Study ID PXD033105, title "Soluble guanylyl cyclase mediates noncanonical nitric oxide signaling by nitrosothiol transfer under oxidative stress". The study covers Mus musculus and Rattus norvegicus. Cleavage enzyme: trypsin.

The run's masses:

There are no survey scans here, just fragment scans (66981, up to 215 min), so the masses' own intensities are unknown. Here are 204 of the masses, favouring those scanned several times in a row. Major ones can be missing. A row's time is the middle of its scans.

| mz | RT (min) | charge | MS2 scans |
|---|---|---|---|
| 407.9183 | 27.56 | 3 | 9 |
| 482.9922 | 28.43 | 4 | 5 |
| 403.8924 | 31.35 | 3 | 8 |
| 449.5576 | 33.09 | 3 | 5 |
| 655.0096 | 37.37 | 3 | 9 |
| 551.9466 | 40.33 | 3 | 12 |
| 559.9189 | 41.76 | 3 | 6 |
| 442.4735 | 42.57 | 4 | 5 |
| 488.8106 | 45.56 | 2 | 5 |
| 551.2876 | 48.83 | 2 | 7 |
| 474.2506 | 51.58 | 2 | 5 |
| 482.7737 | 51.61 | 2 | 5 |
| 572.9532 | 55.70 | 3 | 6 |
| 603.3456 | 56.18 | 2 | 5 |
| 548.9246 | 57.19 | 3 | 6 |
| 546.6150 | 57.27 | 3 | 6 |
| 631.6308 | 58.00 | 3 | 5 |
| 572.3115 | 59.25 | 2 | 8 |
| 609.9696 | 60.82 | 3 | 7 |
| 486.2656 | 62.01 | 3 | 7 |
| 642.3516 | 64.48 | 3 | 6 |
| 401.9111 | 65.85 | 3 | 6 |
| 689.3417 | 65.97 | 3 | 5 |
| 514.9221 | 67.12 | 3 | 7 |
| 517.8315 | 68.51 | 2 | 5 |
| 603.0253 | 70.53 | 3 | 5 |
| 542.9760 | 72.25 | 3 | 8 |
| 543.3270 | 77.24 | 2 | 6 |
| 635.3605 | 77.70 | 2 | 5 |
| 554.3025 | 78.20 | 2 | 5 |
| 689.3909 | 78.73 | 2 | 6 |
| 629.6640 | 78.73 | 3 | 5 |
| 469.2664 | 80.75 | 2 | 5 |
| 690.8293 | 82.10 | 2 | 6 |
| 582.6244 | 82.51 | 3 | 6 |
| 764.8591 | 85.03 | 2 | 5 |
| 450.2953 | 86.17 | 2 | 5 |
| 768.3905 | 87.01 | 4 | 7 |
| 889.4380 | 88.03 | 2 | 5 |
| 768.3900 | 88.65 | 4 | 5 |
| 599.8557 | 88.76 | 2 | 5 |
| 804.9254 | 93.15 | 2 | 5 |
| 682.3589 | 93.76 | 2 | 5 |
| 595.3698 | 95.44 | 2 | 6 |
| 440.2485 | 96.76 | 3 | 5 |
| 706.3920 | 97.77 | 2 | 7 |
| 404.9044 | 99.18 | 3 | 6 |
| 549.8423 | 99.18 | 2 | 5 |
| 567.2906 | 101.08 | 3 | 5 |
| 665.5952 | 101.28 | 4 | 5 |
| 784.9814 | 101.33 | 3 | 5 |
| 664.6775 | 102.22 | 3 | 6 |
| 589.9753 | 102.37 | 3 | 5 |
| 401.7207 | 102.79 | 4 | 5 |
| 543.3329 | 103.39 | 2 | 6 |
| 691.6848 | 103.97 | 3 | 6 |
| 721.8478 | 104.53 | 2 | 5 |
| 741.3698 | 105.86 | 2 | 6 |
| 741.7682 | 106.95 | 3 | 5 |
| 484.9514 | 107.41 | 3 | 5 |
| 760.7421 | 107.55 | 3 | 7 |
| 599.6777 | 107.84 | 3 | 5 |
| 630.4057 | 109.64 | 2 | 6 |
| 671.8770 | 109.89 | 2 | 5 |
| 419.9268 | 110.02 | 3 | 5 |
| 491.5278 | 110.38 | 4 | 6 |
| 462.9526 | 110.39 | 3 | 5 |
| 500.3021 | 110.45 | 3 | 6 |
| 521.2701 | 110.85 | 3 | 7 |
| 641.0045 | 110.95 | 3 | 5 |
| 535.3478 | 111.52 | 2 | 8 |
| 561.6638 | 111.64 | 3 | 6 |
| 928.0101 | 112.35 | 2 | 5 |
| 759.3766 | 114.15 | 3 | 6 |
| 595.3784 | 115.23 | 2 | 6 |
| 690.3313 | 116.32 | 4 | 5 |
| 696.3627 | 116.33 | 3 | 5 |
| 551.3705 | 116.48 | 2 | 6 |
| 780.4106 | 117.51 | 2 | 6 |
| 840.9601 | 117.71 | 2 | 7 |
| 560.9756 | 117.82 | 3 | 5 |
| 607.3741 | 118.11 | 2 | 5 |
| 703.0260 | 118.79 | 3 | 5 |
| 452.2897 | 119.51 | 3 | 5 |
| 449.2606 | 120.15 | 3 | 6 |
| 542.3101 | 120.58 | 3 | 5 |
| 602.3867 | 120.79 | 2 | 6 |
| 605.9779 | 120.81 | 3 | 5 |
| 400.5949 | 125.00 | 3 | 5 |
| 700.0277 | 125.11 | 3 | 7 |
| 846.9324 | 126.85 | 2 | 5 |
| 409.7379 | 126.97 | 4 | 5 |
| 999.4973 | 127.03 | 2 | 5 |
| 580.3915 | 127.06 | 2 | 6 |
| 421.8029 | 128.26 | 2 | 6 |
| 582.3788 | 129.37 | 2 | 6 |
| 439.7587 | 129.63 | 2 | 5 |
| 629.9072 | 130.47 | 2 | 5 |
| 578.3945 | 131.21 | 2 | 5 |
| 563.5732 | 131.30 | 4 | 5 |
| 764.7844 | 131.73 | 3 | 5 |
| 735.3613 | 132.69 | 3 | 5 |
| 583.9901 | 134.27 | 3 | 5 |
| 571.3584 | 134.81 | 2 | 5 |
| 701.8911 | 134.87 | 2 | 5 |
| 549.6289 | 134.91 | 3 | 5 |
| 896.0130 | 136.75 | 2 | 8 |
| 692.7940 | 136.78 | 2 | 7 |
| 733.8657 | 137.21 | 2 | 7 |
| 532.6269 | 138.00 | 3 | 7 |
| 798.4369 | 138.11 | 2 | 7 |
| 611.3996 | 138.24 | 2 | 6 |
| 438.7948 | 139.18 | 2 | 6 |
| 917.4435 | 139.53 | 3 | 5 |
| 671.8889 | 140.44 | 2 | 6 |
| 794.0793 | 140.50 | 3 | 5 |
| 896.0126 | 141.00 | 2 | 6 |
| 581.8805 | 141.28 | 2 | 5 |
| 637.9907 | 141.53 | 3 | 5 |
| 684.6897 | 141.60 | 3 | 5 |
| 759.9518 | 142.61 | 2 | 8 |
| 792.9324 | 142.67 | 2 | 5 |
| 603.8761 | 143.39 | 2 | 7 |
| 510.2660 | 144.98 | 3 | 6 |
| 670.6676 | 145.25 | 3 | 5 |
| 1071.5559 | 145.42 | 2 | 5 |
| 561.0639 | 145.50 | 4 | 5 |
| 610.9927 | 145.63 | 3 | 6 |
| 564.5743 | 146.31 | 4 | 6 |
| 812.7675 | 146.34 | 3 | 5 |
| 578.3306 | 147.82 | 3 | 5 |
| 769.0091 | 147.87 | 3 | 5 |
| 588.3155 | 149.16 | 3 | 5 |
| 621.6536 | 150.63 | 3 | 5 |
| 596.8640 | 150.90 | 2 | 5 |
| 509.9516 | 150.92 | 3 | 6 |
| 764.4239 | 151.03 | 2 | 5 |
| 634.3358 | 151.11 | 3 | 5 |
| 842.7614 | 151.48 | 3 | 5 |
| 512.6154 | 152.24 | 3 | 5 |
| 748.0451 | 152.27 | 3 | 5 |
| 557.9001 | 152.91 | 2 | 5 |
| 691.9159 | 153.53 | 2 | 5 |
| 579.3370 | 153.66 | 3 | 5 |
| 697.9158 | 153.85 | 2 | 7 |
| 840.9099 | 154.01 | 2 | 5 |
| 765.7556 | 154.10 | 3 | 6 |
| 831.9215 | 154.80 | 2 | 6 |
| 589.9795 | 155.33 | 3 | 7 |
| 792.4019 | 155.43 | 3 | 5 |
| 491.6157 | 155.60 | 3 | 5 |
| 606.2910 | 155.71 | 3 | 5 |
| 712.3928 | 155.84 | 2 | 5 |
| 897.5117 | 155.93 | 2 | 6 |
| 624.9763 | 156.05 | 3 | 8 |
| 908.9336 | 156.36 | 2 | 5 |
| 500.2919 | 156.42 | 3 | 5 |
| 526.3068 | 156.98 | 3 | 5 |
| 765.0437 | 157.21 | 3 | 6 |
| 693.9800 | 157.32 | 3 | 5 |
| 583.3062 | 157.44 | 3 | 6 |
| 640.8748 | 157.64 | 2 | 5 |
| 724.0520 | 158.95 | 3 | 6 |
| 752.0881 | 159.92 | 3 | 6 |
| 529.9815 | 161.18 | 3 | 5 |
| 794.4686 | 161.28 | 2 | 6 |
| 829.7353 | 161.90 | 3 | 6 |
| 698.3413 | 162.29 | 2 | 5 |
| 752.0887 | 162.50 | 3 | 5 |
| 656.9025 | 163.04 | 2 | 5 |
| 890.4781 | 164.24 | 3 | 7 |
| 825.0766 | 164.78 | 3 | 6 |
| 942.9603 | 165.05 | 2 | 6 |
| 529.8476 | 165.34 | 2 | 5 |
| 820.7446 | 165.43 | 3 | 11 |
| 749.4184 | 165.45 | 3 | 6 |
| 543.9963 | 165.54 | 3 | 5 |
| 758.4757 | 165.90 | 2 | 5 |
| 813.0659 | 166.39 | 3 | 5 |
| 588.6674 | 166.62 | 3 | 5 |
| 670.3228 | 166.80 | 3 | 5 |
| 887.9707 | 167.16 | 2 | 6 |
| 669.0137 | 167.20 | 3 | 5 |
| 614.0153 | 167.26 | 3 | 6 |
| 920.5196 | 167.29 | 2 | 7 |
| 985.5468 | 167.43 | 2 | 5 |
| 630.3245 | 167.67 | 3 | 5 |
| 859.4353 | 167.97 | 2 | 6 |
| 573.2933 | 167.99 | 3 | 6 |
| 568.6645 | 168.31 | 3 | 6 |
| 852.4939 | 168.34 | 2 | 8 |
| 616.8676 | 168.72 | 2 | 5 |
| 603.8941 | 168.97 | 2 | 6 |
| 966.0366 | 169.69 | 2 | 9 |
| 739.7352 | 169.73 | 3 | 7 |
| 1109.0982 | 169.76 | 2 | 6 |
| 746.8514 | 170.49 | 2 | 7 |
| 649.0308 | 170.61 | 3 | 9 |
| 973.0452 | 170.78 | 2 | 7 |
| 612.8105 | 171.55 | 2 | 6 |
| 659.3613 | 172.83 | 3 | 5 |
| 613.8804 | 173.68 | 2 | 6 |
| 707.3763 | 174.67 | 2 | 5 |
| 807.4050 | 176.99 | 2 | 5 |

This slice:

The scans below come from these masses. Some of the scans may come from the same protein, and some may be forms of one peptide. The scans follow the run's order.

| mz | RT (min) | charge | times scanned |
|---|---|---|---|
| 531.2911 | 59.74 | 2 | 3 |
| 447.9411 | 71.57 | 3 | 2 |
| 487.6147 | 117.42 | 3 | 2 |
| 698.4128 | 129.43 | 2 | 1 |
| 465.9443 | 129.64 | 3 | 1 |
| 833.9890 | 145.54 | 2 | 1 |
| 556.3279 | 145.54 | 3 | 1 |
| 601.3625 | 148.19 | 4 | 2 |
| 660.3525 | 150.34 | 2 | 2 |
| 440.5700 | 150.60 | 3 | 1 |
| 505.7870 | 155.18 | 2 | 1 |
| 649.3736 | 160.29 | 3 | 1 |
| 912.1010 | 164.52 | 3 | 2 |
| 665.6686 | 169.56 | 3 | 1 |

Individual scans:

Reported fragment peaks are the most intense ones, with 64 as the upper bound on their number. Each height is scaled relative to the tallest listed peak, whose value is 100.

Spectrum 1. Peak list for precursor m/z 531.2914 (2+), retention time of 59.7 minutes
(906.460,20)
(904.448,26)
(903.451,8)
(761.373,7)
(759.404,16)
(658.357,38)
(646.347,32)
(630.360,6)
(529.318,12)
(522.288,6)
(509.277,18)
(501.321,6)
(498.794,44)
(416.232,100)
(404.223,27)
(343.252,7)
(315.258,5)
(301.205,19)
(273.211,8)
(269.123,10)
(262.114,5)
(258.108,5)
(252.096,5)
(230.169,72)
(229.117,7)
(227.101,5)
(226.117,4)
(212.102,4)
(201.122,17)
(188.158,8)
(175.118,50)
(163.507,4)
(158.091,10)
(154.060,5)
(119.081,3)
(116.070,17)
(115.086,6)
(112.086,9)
Fragment ions: Imm-R-NH3 at 112.086; y1-NH3 at 158.091; y1 at 175.118; internal DL-CO at 201.122; internal DL at 229.117; intact tag at 230.169; a1 at 273.211; b1 at 301.205; y3 at 404.223; b2 at 416.232; a3 at 501.321; prec-H2O(2+) at 522.288; b3 at 529.318; a4 at 630.360; y5 at 646.347; b4 at 658.357; b5 at 759.404; y6 at 761.373
Top hit: [TMT6plex]-ADLETQR
ID confidence: 0.99
Not ruled out: -
Source protein: Ras-related protein R-Ras (Rras, D3Z8L7, Rattus norvegicus) (or a close relative)

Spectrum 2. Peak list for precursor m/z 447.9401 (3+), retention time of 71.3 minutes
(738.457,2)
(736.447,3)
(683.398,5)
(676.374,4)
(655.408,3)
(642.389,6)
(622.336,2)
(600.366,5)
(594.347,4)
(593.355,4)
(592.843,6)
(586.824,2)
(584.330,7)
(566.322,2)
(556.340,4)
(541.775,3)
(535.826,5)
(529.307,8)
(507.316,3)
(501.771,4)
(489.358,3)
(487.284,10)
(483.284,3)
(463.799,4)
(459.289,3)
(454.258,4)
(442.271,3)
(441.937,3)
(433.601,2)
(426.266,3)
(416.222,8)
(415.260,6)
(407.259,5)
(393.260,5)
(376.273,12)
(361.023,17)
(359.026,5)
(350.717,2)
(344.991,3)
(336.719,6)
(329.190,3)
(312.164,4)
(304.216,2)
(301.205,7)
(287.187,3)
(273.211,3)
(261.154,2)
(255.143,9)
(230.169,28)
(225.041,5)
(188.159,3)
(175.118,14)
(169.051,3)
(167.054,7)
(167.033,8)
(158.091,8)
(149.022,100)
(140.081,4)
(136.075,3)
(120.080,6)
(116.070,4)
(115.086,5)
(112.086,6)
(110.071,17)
Fragment ions: Imm-R-NH3 at 112.086; y1-NH3 at 158.091; y1 at 175.118; intact tag at 230.169; y2-NH3 at 255.143; b1 at 287.187; y3-NH3 at 312.164; y3 at 329.190; b5(2+) at 350.717; b6(2+) at 407.259; y4 at 416.222; b2-NH3 at 426.266; prec-H2O(3+) at 441.937; prec-H2O(3+) M+1 at 442.271; b7(2+) at 463.799; b3-NH3 at 483.284; b8(2+) at 507.316; y5 at 529.307; b9(2+) at 535.826; b4-NH3 at 584.330; y6 at 642.389; b5-NH3 at 683.398
Top hit: [TMT6plex]-GRGTVLLSGPR
ID confidence: 0.99
Not ruled out: -
Source protein: Large ribosomal subunit protein eL18 (Rpl18, P12001, Rattus norvegicus)

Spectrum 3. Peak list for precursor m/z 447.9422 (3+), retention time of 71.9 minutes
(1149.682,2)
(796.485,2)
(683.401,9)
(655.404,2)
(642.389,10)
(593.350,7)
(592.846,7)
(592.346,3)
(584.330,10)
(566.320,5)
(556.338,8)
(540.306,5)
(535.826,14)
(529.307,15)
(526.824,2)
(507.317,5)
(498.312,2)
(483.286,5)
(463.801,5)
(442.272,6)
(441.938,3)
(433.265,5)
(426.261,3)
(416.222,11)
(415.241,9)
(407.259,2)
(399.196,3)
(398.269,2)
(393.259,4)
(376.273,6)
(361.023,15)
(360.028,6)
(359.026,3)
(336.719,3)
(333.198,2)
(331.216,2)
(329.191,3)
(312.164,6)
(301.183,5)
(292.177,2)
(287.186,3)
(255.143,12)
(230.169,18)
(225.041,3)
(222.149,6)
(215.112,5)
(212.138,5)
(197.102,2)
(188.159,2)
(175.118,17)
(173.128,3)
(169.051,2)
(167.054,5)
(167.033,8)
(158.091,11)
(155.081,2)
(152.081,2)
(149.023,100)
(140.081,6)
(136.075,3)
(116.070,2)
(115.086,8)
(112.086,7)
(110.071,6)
Same precursor as scan 2. Recurring here: scan 2's b7(2+), b8(2+), b9(2+), y1, y3, y4, y5 and y6.
Fragment ions: Imm-R-NH3 at 112.086; y1-NH3 at 158.091; y1 at 175.118; b2(2+) at 222.149; intact tag at 230.169; y2-NH3 at 255.143; b1 at 287.186; b4-H2O(2+) at 292.177; b4(2+) at 301.183; y3-NH3 at 312.164; y3 at 329.191; y4-NH3 at 399.196; b6(2+) at 407.259; y4 at 416.222; b2-NH3 at 426.261; prec-H2O(3+) at 441.938; b7(2+) at 463.801; b3-NH3 at 483.286; b8-H2O(2+) at 498.312; b8(2+) at 507.317; b9-H2O(2+) at 526.824; y5 at 529.307; b9(2+) at 535.826; b4-NH3 at 584.330; y6 at 642.389; b5-NH3 at 683.401; b6-NH3 at 796.485; b10-H2O at 1149.682
Top hit: [TMT6plex]-GRGTVLLSGPR
ID confidence: 0.99
Not ruled out: -
Source protein: Large ribosomal subunit protein eL18 (Rpl18, P12001, Rattus norvegicus)

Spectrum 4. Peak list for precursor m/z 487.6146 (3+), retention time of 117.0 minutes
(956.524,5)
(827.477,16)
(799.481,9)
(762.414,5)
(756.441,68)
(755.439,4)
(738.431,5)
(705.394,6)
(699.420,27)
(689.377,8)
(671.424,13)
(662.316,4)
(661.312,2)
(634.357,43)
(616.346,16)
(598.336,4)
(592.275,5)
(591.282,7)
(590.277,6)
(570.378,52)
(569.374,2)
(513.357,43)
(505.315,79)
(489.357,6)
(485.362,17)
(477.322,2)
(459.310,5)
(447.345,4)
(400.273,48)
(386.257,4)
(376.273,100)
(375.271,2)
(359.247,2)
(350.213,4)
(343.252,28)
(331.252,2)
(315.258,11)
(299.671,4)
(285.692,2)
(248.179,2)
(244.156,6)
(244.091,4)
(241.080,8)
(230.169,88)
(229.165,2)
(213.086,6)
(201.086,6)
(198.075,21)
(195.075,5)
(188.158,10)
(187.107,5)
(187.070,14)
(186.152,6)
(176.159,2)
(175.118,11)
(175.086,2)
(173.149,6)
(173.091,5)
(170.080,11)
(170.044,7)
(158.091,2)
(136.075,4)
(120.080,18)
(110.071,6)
Fragment ions: internal AE-CO at 173.091; internal GE at 187.070; internal AE at 201.086; intact tag at 230.169; internal GEG at 244.091; y2-H2O(2+) at 244.156; a1 at 315.258; b1 at 343.252; y1-NH3 at 359.247; y1 at 376.273; b2 at 400.273; a3 at 485.362; y2 at 505.315; b3 at 513.357; b4 at 570.378; y3-H2O at 616.346; y3 at 634.357; a5 at 671.424; b5 at 699.420; y4 at 705.394; b6-H2O at 738.431; b6 at 756.441; y5 at 762.414; a7 at 799.481; b7 at 827.477; b8 at 956.524
Top hit: [TMT6plex]-LGLGEGAEEK[TMT6plex]
ID confidence: 0.99
Not ruled out: -
Source protein: Regulator of chromosome condensation (Rcc1, Q8VE37, Mus musculus)

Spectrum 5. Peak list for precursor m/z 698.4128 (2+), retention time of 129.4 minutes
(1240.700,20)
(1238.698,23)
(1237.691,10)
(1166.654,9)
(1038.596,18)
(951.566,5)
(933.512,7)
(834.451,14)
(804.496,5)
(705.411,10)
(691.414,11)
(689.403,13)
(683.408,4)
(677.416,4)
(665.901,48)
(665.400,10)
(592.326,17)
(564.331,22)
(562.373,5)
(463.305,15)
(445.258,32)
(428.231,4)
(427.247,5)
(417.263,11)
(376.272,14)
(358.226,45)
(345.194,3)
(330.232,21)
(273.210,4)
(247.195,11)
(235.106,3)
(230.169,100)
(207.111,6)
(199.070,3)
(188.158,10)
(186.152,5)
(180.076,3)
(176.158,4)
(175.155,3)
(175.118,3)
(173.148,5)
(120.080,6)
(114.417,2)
Fragment ions: Imm-F at 120.080; internal SF-CO at 207.111; intact tag at 230.169; internal SF at 235.106; a1 at 330.232; b1 at 358.226; y1 at 376.272; a2 at 417.263; b2-H2O at 427.247; b2-NH3 at 428.231; b2 at 445.258; y2 at 463.305; y3 at 562.373; a3 at 564.331; b3 at 592.326; a4 at 677.416; prec-H2O(2+) at 689.403; y4 at 691.414; b4 at 705.411; y5 at 804.496; b5 at 834.451; b6 at 933.512; y6 at 951.566; y7 at 1038.596
Top hit: [TMT6plex]-QSFIEVSK[TMT6plex]
ID confidence: 0.99
Not ruled out: -
Source protein: Ras-related protein R-Ras (Rras, D3Z8L7, Rattus norvegicus)

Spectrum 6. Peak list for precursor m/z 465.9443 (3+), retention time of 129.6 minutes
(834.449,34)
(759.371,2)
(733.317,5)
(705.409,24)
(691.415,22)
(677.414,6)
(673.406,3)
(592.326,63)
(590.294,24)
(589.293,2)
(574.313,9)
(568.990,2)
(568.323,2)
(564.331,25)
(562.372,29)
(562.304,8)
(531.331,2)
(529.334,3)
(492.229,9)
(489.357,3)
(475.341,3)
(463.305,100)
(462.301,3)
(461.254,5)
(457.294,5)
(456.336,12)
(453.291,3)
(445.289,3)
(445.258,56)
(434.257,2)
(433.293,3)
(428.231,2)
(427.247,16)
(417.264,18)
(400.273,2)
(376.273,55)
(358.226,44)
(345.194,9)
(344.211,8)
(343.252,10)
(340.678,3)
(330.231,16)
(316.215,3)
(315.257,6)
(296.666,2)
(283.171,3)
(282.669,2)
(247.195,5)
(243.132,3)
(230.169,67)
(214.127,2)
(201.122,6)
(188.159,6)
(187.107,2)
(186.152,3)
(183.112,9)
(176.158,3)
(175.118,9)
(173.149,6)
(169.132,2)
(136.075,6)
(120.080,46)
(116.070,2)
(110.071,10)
The same neutral mass as scan 5, at another charge and at about the same time. Recurring here: scan 5's b2, b3, b4, b5, y1, y2, y3 and y4.
Fragment ions: Imm-F at 120.080; internal VS at 187.107; intact tag at 230.169; internal IE at 243.132; a1 at 330.231; b1 at 358.226; y1 at 376.273; a2 at 417.264; b2-H2O at 427.247; b2-NH3 at 428.231; b2 at 445.258; y2-H2O at 445.289; y2 at 463.305; y3 at 562.372; a3 at 564.331; b3-H2O at 574.313; b3 at 592.326; y4-H2O at 673.406; a4 at 677.414; y4 at 691.415; b4 at 705.409; b5 at 834.449
Top hit: [TMT6plex]-QSFIEVSK[TMT6plex]
ID confidence: 0.99
Not ruled out: -
Source protein: Ras-related protein R-Ras (Rras, D3Z8L7, Rattus norvegicus)

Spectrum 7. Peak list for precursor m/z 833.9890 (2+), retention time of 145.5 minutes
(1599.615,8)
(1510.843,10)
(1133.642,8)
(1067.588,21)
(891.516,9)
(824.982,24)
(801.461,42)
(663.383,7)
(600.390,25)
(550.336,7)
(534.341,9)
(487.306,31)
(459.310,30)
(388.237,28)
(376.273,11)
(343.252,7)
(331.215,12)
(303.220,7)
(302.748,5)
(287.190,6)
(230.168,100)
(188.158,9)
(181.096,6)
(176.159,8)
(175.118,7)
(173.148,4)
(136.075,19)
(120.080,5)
Fragment ions: Imm-Y at 136.075; intact tag at 230.168; a1 at 303.220; b1 at 331.215; y1 at 376.273; b2 at 388.237; a3 at 459.310; b3 at 487.306; y3 at 534.341; b4 at 600.390; y4 at 663.383; prec-H2O(2+) at 824.982; b6 at 891.516; y7 at 1067.588; b8 at 1133.642
Top hit: [TMT6plex]-TGVIYQIEGTK[TMT6plex]
ID confidence: 0.99
Not ruled out: -
Source protein: Soluble calcium-activated nucleotidase 1 (Cant1, Q8K4Y7, Rattus norvegicus)

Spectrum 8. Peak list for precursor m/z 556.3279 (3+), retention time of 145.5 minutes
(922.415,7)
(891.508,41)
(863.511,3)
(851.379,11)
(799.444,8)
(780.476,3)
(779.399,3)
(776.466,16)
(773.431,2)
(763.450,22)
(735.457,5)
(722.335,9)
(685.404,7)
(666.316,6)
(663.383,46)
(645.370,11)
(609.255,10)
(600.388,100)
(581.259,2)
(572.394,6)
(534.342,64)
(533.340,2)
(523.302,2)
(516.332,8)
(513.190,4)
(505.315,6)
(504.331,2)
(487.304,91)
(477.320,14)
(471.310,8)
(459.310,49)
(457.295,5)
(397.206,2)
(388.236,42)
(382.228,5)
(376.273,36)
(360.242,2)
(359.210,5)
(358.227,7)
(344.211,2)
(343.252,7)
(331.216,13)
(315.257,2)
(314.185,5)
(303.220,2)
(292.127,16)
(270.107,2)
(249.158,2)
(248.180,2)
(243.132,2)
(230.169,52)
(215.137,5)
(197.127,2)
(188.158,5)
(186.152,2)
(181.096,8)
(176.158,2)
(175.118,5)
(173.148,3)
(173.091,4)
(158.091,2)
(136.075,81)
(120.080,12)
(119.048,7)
The same neutral mass as scan 7, in a different charge state and at about the same time. The peaks in common include that scan's b1, b2, b3, b4, b6, y1, y3 and y4.
Fragment ions: Imm-Y at 136.075; internal IE-CO at 215.137; intact tag at 230.169; internal IE at 243.132; internal YQ at 292.127; a1 at 303.220; b1 at 331.216; a2 at 360.242; y1 at 376.273; b2 at 388.236; a3 at 459.310; y2 at 477.320; b3 at 487.304; y3-H2O at 516.332; y3 at 534.342; a4 at 572.394; b4 at 600.388; y4-H2O at 645.370; y4 at 663.383; a5 at 735.457; b5 at 763.450; y5 at 776.466; a6 at 863.511; b6 at 891.508
Top hit: [TMT6plex]-TGVIYQIEGTK[TMT6plex]
ID confidence: 0.99
Not ruled out: -
Source protein: Soluble calcium-activated nucleotidase 1 (Cant1, Q8K4Y7, Rattus norvegicus)

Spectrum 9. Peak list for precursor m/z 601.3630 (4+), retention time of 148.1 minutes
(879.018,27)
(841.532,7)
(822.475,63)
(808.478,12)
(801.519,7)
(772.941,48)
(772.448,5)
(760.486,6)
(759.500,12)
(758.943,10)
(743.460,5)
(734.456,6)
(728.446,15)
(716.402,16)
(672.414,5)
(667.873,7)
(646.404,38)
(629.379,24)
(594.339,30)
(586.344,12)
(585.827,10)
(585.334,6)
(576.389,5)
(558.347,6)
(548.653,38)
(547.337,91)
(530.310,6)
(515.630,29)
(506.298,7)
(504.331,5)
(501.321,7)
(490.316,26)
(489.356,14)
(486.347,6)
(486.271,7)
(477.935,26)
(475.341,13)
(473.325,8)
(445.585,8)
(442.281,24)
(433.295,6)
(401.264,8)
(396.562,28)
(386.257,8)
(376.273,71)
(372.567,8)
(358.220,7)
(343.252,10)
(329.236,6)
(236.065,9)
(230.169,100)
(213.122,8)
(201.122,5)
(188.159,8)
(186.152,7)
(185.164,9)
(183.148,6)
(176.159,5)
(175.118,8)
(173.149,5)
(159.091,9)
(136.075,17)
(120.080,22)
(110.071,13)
Fragment ions: Imm-F at 120.080; intact tag at 230.169; b1 at 329.236; b5(3+) at 358.220; y1 at 376.273; b6(3+) at 396.562; b3(2+) at 401.264; b7(3+) at 445.585; b8(3+) at 477.935; y2 at 490.316; b9(3+) at 515.630; y3-NH3 at 530.310; y3 at 547.337; b10(3+) at 548.653; b6-H2O(2+) at 585.334; b6-NH3(2+) at 585.827; b11(3+) at 586.344; b6(2+) at 594.339; y4-NH3 at 629.379; y4 at 646.404; b7(2+) at 667.873; b8(2+) at 716.402; b9(2+) at 772.941; b3 at 801.519; b10(2+) at 822.475; y6-NH3 at 841.532; b11(2+) at 879.018
Top hit: [TMT6plex]-VK[TMT6plex]DRDDFPIVLVGNK[TMT6plex]
ID confidence: 0.99
Not ruled out: -
Source protein: Ras-related protein R-Ras (Rras, D3Z8L7, Rattus norvegicus)

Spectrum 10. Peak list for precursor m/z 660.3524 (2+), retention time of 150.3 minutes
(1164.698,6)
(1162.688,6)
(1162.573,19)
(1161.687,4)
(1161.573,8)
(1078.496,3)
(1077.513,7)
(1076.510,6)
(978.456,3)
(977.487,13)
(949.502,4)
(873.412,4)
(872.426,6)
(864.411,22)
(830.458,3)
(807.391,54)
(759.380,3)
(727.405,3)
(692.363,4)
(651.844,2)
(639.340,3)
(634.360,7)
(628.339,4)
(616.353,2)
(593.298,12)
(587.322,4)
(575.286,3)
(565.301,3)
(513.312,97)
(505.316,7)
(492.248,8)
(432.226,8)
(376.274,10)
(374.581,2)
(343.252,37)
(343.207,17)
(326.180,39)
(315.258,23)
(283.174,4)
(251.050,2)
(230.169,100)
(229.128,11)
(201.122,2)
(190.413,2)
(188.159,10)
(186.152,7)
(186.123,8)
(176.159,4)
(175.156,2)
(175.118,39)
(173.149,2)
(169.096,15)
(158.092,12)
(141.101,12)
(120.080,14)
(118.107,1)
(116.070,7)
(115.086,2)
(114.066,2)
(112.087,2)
Fragment ions: Imm-R-NH3 at 112.087; internal PA-CO at 141.101; y1-NH3 at 158.092; internal PA at 169.096; y1 at 175.118; internal TV at 201.122; y2-NH3 at 229.128; intact tag at 230.169; internal C[Methylthio]T at 251.050; a1 at 315.258; y3-NH3 at 326.180; y3 at 343.207; b1 at 343.252; b2 at 492.248; y5 at 513.312; a3 at 565.301; b3-H2O at 575.286; b3 at 593.298; y6 at 628.339; prec-NH3(2+) at 651.844; b4 at 692.363; y7 at 727.405; b5 at 807.391; b6 at 864.411; a7 at 949.502; b7 at 977.487
Top hit: [TMT6plex]-IC[Methylthio]TVDGIPAR
ID confidence: 0.99
Not ruled out: -
Source protein: Ras-related protein R-Ras (Rras, D3Z8L7, Rattus norvegicus)

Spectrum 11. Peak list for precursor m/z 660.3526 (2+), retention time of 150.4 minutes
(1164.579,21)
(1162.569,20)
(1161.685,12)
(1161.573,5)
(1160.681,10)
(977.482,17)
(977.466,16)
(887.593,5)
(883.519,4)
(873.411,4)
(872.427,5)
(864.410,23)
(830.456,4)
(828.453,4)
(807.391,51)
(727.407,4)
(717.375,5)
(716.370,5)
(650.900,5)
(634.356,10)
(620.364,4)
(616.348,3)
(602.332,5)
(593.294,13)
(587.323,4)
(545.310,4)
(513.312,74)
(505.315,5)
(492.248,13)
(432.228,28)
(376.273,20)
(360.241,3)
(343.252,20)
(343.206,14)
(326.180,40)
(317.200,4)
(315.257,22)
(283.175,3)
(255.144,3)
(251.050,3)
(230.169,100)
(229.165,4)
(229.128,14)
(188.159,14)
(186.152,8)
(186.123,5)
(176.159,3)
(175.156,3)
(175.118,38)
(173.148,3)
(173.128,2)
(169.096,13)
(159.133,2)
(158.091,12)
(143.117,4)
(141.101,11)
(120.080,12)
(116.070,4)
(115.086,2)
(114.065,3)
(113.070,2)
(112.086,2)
The same precursor as scan 10 and at about the same time. The peaks in common include scan 10's b2, b3, b5, b6, y1, y3, y5 and y7.
Fragment ions: Imm-R-NH3 at 112.086; internal PA-CO at 141.101; y1-NH3 at 158.091; internal PA at 169.096; y1 at 175.118; y2-NH3 at 229.128; intact tag at 230.169; internal C[Methylthio]T at 251.050; a1 at 315.257; y3-NH3 at 326.180; y3 at 343.206; b1 at 343.252; b2 at 492.248; y5 at 513.312; b3 at 593.294; y7 at 727.407; b5 at 807.391; y8 at 828.453; b6 at 864.410
Top hit: [TMT6plex]-IC[Methylthio]TVDGIPAR
ID confidence: 0.99
Not ruled out: -
Source protein: Ras-related protein R-Ras (Rras, D3Z8L7, Rattus norvegicus)

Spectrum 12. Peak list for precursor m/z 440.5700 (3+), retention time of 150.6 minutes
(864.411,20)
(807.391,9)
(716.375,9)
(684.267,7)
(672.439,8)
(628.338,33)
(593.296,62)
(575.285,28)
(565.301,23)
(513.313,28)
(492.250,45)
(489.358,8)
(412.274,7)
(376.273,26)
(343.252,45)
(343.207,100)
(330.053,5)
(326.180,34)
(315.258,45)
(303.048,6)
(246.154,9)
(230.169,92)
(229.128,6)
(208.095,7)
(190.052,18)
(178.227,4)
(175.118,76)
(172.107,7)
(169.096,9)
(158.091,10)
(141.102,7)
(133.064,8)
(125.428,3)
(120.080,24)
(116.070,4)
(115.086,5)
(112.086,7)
Same neutral mass as scan 10, at another charge and at about the same time. Recurring here: that scan's b2, b3, b5, b6, y1, y3, y5 and y6.
Fragment ions: Imm-R-NH3 at 112.086; internal PA-CO at 141.102; y1-NH3 at 158.091; internal PA at 169.096; y3(2+) at 172.107; y1 at 175.118; y2-NH3 at 229.128; intact tag at 230.169; y2 at 246.154; a1 at 315.258; y3-NH3 at 326.180; y3 at 343.207; b1 at 343.252; b2 at 492.250; y5 at 513.313; a3 at 565.301; b3-H2O at 575.285; b3 at 593.296; y6 at 628.338; b5 at 807.391; b6 at 864.411
Top hit: [TMT6plex]-IC[Methylthio]TVDGIPAR
ID confidence: 0.99
Not ruled out: -
Source protein: Ras-related protein R-Ras (Rras, D3Z8L7, Rattus norvegicus)

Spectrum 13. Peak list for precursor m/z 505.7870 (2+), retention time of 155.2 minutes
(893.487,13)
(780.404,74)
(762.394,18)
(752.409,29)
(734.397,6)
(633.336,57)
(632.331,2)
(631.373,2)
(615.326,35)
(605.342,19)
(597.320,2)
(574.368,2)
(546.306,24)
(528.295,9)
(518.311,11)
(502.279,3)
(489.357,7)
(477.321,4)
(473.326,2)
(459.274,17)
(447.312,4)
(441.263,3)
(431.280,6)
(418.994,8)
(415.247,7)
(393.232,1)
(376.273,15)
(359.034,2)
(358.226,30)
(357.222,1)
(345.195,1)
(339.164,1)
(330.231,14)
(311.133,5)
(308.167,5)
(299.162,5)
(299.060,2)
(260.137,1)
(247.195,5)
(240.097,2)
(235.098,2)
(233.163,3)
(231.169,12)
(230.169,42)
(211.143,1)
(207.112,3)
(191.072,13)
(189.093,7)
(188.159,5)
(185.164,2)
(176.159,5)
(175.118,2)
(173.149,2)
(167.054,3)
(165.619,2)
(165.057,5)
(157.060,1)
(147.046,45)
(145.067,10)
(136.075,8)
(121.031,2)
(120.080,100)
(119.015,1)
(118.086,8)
Fragment ions: y1 at 118.086; Imm-F at 120.080; intact tag at 230.169; y2 at 231.169; a1 at 330.231; b1 at 358.226; a2 at 431.280; b2-H2O at 441.263; b2 at 459.274; a3 at 518.311; b3-H2O at 528.295; b3 at 546.306; a4 at 605.342; b4-H2O at 615.326; b4 at 633.336; a5 at 752.409; b5-H2O at 762.394; b5 at 780.404; b6 at 893.487
Top hit: [TMT6plex]-QTSSFLV
ID confidence: 0.99
Not ruled out: -
Source protein: Junctional adhesion molecule A (F11r, Q9JHY1, Rattus norvegicus)

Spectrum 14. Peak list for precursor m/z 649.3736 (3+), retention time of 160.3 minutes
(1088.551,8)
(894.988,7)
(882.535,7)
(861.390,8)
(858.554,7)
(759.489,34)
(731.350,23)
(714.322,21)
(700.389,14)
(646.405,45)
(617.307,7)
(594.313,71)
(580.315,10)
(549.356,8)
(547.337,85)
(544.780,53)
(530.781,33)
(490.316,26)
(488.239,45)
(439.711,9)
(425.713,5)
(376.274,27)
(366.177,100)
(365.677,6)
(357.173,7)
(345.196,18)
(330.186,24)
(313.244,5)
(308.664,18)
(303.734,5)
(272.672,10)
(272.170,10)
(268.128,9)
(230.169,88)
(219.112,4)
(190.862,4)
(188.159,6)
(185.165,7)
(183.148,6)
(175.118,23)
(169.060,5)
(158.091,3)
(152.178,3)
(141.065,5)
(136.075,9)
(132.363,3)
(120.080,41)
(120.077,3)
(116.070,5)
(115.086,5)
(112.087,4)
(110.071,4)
Relative to scan 9, this peptide measures about 456.32 Da lighter. Recurring here: scan 9's y1, y2, y3 and y4. Moved by the same mass, divided by the ion's charge: that scan's b3 to 345.196 (b1 here), b6(2+) to 366.177 (b4(2+) here), b7(2+) to 439.711 (b5(2+) here), b8(2+) to 488.239 (b6(2+) here), b9(2+) to 544.780 (b7(2+) here).
Fragment ions: Imm-R-NH3 at 112.087; Imm-F at 120.080; intact tag at 230.169; b3(2+) at 308.664; b1 at 345.196; b4-H2O(2+) at 357.173; b4(2+) at 366.177; y1 at 376.274; b5(2+) at 439.711; b6(2+) at 488.239; y2 at 490.316; b7(2+) at 544.780; y3 at 547.337; b8(2+) at 594.313; y4 at 646.405; b10(2+) at 700.389; b4-NH3 at 714.322; b4 at 731.350; y5 at 759.489; y6 at 858.554; b5-NH3 at 861.390; b7 at 1088.551
Top hit: [TMT6plex]-DRDDFPIVLVGNK[TMT6plex]
ID confidence: 0.99
Not ruled out: -
Source protein: Ras-related protein R-Ras (Rras, D3Z8L7, Rattus norvegicus)

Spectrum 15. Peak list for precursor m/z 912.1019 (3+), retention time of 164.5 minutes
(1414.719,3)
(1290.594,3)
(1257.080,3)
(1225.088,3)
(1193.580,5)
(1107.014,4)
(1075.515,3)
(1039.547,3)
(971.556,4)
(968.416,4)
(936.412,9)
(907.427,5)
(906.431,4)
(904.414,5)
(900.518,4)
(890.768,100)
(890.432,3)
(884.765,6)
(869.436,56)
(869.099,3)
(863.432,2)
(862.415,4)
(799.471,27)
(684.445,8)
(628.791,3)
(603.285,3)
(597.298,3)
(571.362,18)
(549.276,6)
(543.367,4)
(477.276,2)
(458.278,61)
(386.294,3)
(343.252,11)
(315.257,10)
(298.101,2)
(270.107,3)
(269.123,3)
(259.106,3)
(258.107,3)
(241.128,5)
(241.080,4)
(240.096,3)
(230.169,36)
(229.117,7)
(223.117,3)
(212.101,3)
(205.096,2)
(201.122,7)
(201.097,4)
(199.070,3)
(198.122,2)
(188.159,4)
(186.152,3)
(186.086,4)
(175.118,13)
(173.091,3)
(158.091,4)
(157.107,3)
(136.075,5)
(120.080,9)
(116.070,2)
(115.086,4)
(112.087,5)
Fragment ions: Imm-R-NH3 at 112.087; Imm-F at 120.080; Imm-Y at 136.075; y1-H2O at 157.107; y1-NH3 at 158.091; y1 at 175.118; intact tag at 230.169; a1 at 315.257; b1 at 343.252; b2 at 458.278; a3 at 543.367; y4-CH4SO at 549.276; b3 at 571.362; b4 at 684.445; b5 at 799.471; prec-CH4SO(3+) at 890.768; b6 at 900.518; prec-NH3(3+) at 906.431; y16-CH4SO(2+) at 936.412; y16(2+) at 968.416; b7 at 971.556; b11 at 1414.719
Top hit: [TMT6plex]-LDILDTAGQEEFGAM[Oxidation]REQYM[Oxidation]R
ID confidence: 0.90
Not ruled out: -
Source protein: Ras-related protein R-Ras (Rras, D3Z8L7, Rattus norvegicus) (or a close relative)

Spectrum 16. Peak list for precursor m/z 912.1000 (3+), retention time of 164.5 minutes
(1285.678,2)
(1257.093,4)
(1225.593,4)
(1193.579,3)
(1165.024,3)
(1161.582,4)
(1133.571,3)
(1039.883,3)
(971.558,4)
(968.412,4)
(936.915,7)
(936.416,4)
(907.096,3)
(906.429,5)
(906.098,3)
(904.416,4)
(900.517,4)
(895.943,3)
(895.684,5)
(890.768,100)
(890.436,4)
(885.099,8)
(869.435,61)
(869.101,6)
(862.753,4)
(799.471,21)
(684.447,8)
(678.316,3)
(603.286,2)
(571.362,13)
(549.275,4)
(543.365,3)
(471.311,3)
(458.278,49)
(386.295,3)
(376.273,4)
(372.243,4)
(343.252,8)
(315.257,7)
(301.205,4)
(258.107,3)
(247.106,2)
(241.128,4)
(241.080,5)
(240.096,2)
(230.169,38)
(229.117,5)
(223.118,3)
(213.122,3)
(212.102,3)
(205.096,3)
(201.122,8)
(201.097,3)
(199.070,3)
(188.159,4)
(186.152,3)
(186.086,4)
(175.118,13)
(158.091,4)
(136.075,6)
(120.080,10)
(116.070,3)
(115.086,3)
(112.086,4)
Same precursor as scan 15 and at about the same time. Shared peaks include that scan's b2, b3, b4, b5, b6, b7, y1 and y16(2+).
Fragment ions: Imm-R-NH3 at 112.086; Imm-F at 120.080; Imm-Y at 136.075; y1-NH3 at 158.091; y1 at 175.118; intact tag at 230.169; a1 at 315.257; b1 at 343.252; b2 at 458.278; a3 at 543.365; y4-CH4SO at 549.275; b3 at 571.362; y5-CH4SO at 678.316; b4 at 684.447; b5 at 799.471; prec-CH4SO(3+) at 890.768; b6 at 900.517; prec-H2O(3+) at 906.098; prec-NH3(3+) at 906.429; y16-CH4SO(2+) at 936.416; y16-CH4SO(2+) M+1 at 936.915; y16(2+) at 968.412; b7 at 971.558; b10 at 1285.678
Top hit: [TMT6plex]-LDILDTAGQEEFGAM[Oxidation]REQYM[Oxidation]R
ID confidence: 0.90
Not ruled out: -
Source protein: Ras-related protein R-Ras (Rras, D3Z8L7, Rattus norvegicus) (or a close relative)

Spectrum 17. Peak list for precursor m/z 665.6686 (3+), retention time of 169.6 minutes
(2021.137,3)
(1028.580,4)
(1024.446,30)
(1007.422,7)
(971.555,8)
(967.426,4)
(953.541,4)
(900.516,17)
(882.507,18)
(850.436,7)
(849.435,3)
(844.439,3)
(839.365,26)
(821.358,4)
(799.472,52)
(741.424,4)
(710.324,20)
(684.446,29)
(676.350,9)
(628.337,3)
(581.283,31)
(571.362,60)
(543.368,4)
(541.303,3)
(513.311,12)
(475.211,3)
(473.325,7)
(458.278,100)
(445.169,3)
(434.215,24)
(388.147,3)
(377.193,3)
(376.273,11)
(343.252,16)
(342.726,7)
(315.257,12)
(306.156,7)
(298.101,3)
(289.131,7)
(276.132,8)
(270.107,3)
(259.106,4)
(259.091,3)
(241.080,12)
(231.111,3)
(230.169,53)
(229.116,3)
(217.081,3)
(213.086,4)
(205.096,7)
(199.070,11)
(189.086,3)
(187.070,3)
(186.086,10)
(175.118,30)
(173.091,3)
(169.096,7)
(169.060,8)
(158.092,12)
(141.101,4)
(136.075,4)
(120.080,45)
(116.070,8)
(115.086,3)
Relative to scan 16, this peptide measures about 739.29 Da lighter. Recurring here: scan 16's b1, b2, b3, b4, b5, b6, b7 and y1.
Fragment ions: Imm-F at 120.080; y1-NH3 at 158.092; internal TA at 173.091; y1 at 175.118; internal GQ at 186.086; internal DT-CO at 189.086; internal DT-H2O at 199.070; internal FG at 205.096; internal DT at 217.081; internal DI at 229.116; intact tag at 230.169; internal EE-H2O at 241.080; internal EE at 259.091; internal FGA at 276.132; y2-NH3 at 289.131; y2 at 306.156; a1 at 315.257; b1 at 343.252; y3 at 377.193; y4 at 434.215; b2 at 458.278; y8-H2O(2+) at 475.211; a3 at 543.368; b3 at 571.362; y5 at 581.283; b4 at 684.446; y6 at 710.324; b5 at 799.472; y7-H2O at 821.358; y7 at 839.365; b6-H2O at 882.507; b6 at 900.516; b7-H2O at 953.541; y8 at 967.426; b7 at 971.555; y9-NH3 at 1007.422; y9 at 1024.446; b8 at 1028.580
Top hit: [TMT6plex]-LDILDTAGQEEFGAMR
ID confidence: 0.99
Not ruled out: -
Source protein: Ras-related protein R-Ras (Rras, D3Z8L7, Rattus norvegicus) (or a close relative)

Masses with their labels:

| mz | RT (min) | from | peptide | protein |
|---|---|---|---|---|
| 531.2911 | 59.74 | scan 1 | [TMT6plex]-ADLETQR | Rras (or a close relative) |
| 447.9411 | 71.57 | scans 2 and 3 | [TMT6plex]-GRGTVLLSGPR | Rpl18 |
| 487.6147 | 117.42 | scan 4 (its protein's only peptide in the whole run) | [TMT6plex]-LGLGEGAEEK[TMT6plex] | Rcc1 (rests on one peptide) |
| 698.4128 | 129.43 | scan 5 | [TMT6plex]-QSFIEVSK[TMT6plex] | Rras |
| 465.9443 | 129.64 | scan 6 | [TMT6plex]-QSFIEVSK[TMT6plex] | Rras |
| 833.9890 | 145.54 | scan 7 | [TMT6plex]-TGVIYQIEGTK[TMT6plex] | Cant1 |
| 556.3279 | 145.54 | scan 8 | [TMT6plex]-TGVIYQIEGTK[TMT6plex] | Cant1 |
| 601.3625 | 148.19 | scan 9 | [TMT6plex]-VK[TMT6plex]DRDDFPIVLVGNK[TMT6plex] | Rras |
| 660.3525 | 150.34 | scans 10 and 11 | [TMT6plex]-IC[Methylthio]TVDGIPAR | Rras |
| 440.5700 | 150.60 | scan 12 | [TMT6plex]-IC[Methylthio]TVDGIPAR | Rras |
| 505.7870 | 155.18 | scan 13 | [TMT6plex]-QTSSFLV | F11r |
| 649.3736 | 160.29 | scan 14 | [TMT6plex]-DRDDFPIVLVGNK[TMT6plex] | Rras |
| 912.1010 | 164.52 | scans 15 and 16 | [TMT6plex]-LDILDTAGQEEFGAM[Oxidation]REQYM[Oxidation]R | Rras (or a close relative) |
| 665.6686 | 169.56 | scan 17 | [TMT6plex]-LDILDTAGQEEFGAMR | Rras (or a close relative) |

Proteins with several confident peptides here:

- Scans 1, 5, 6, 9, 10, 11, 12, 14, 15, 16 and 17: 7 peptides of Ras-related protein R-Ras (Rras, D3Z8L7, Rattus norvegicus). These scans cover residues 69-99, 114-121 and 129-150 of its 218 residues. 3 of the peptides could also come from a close relative.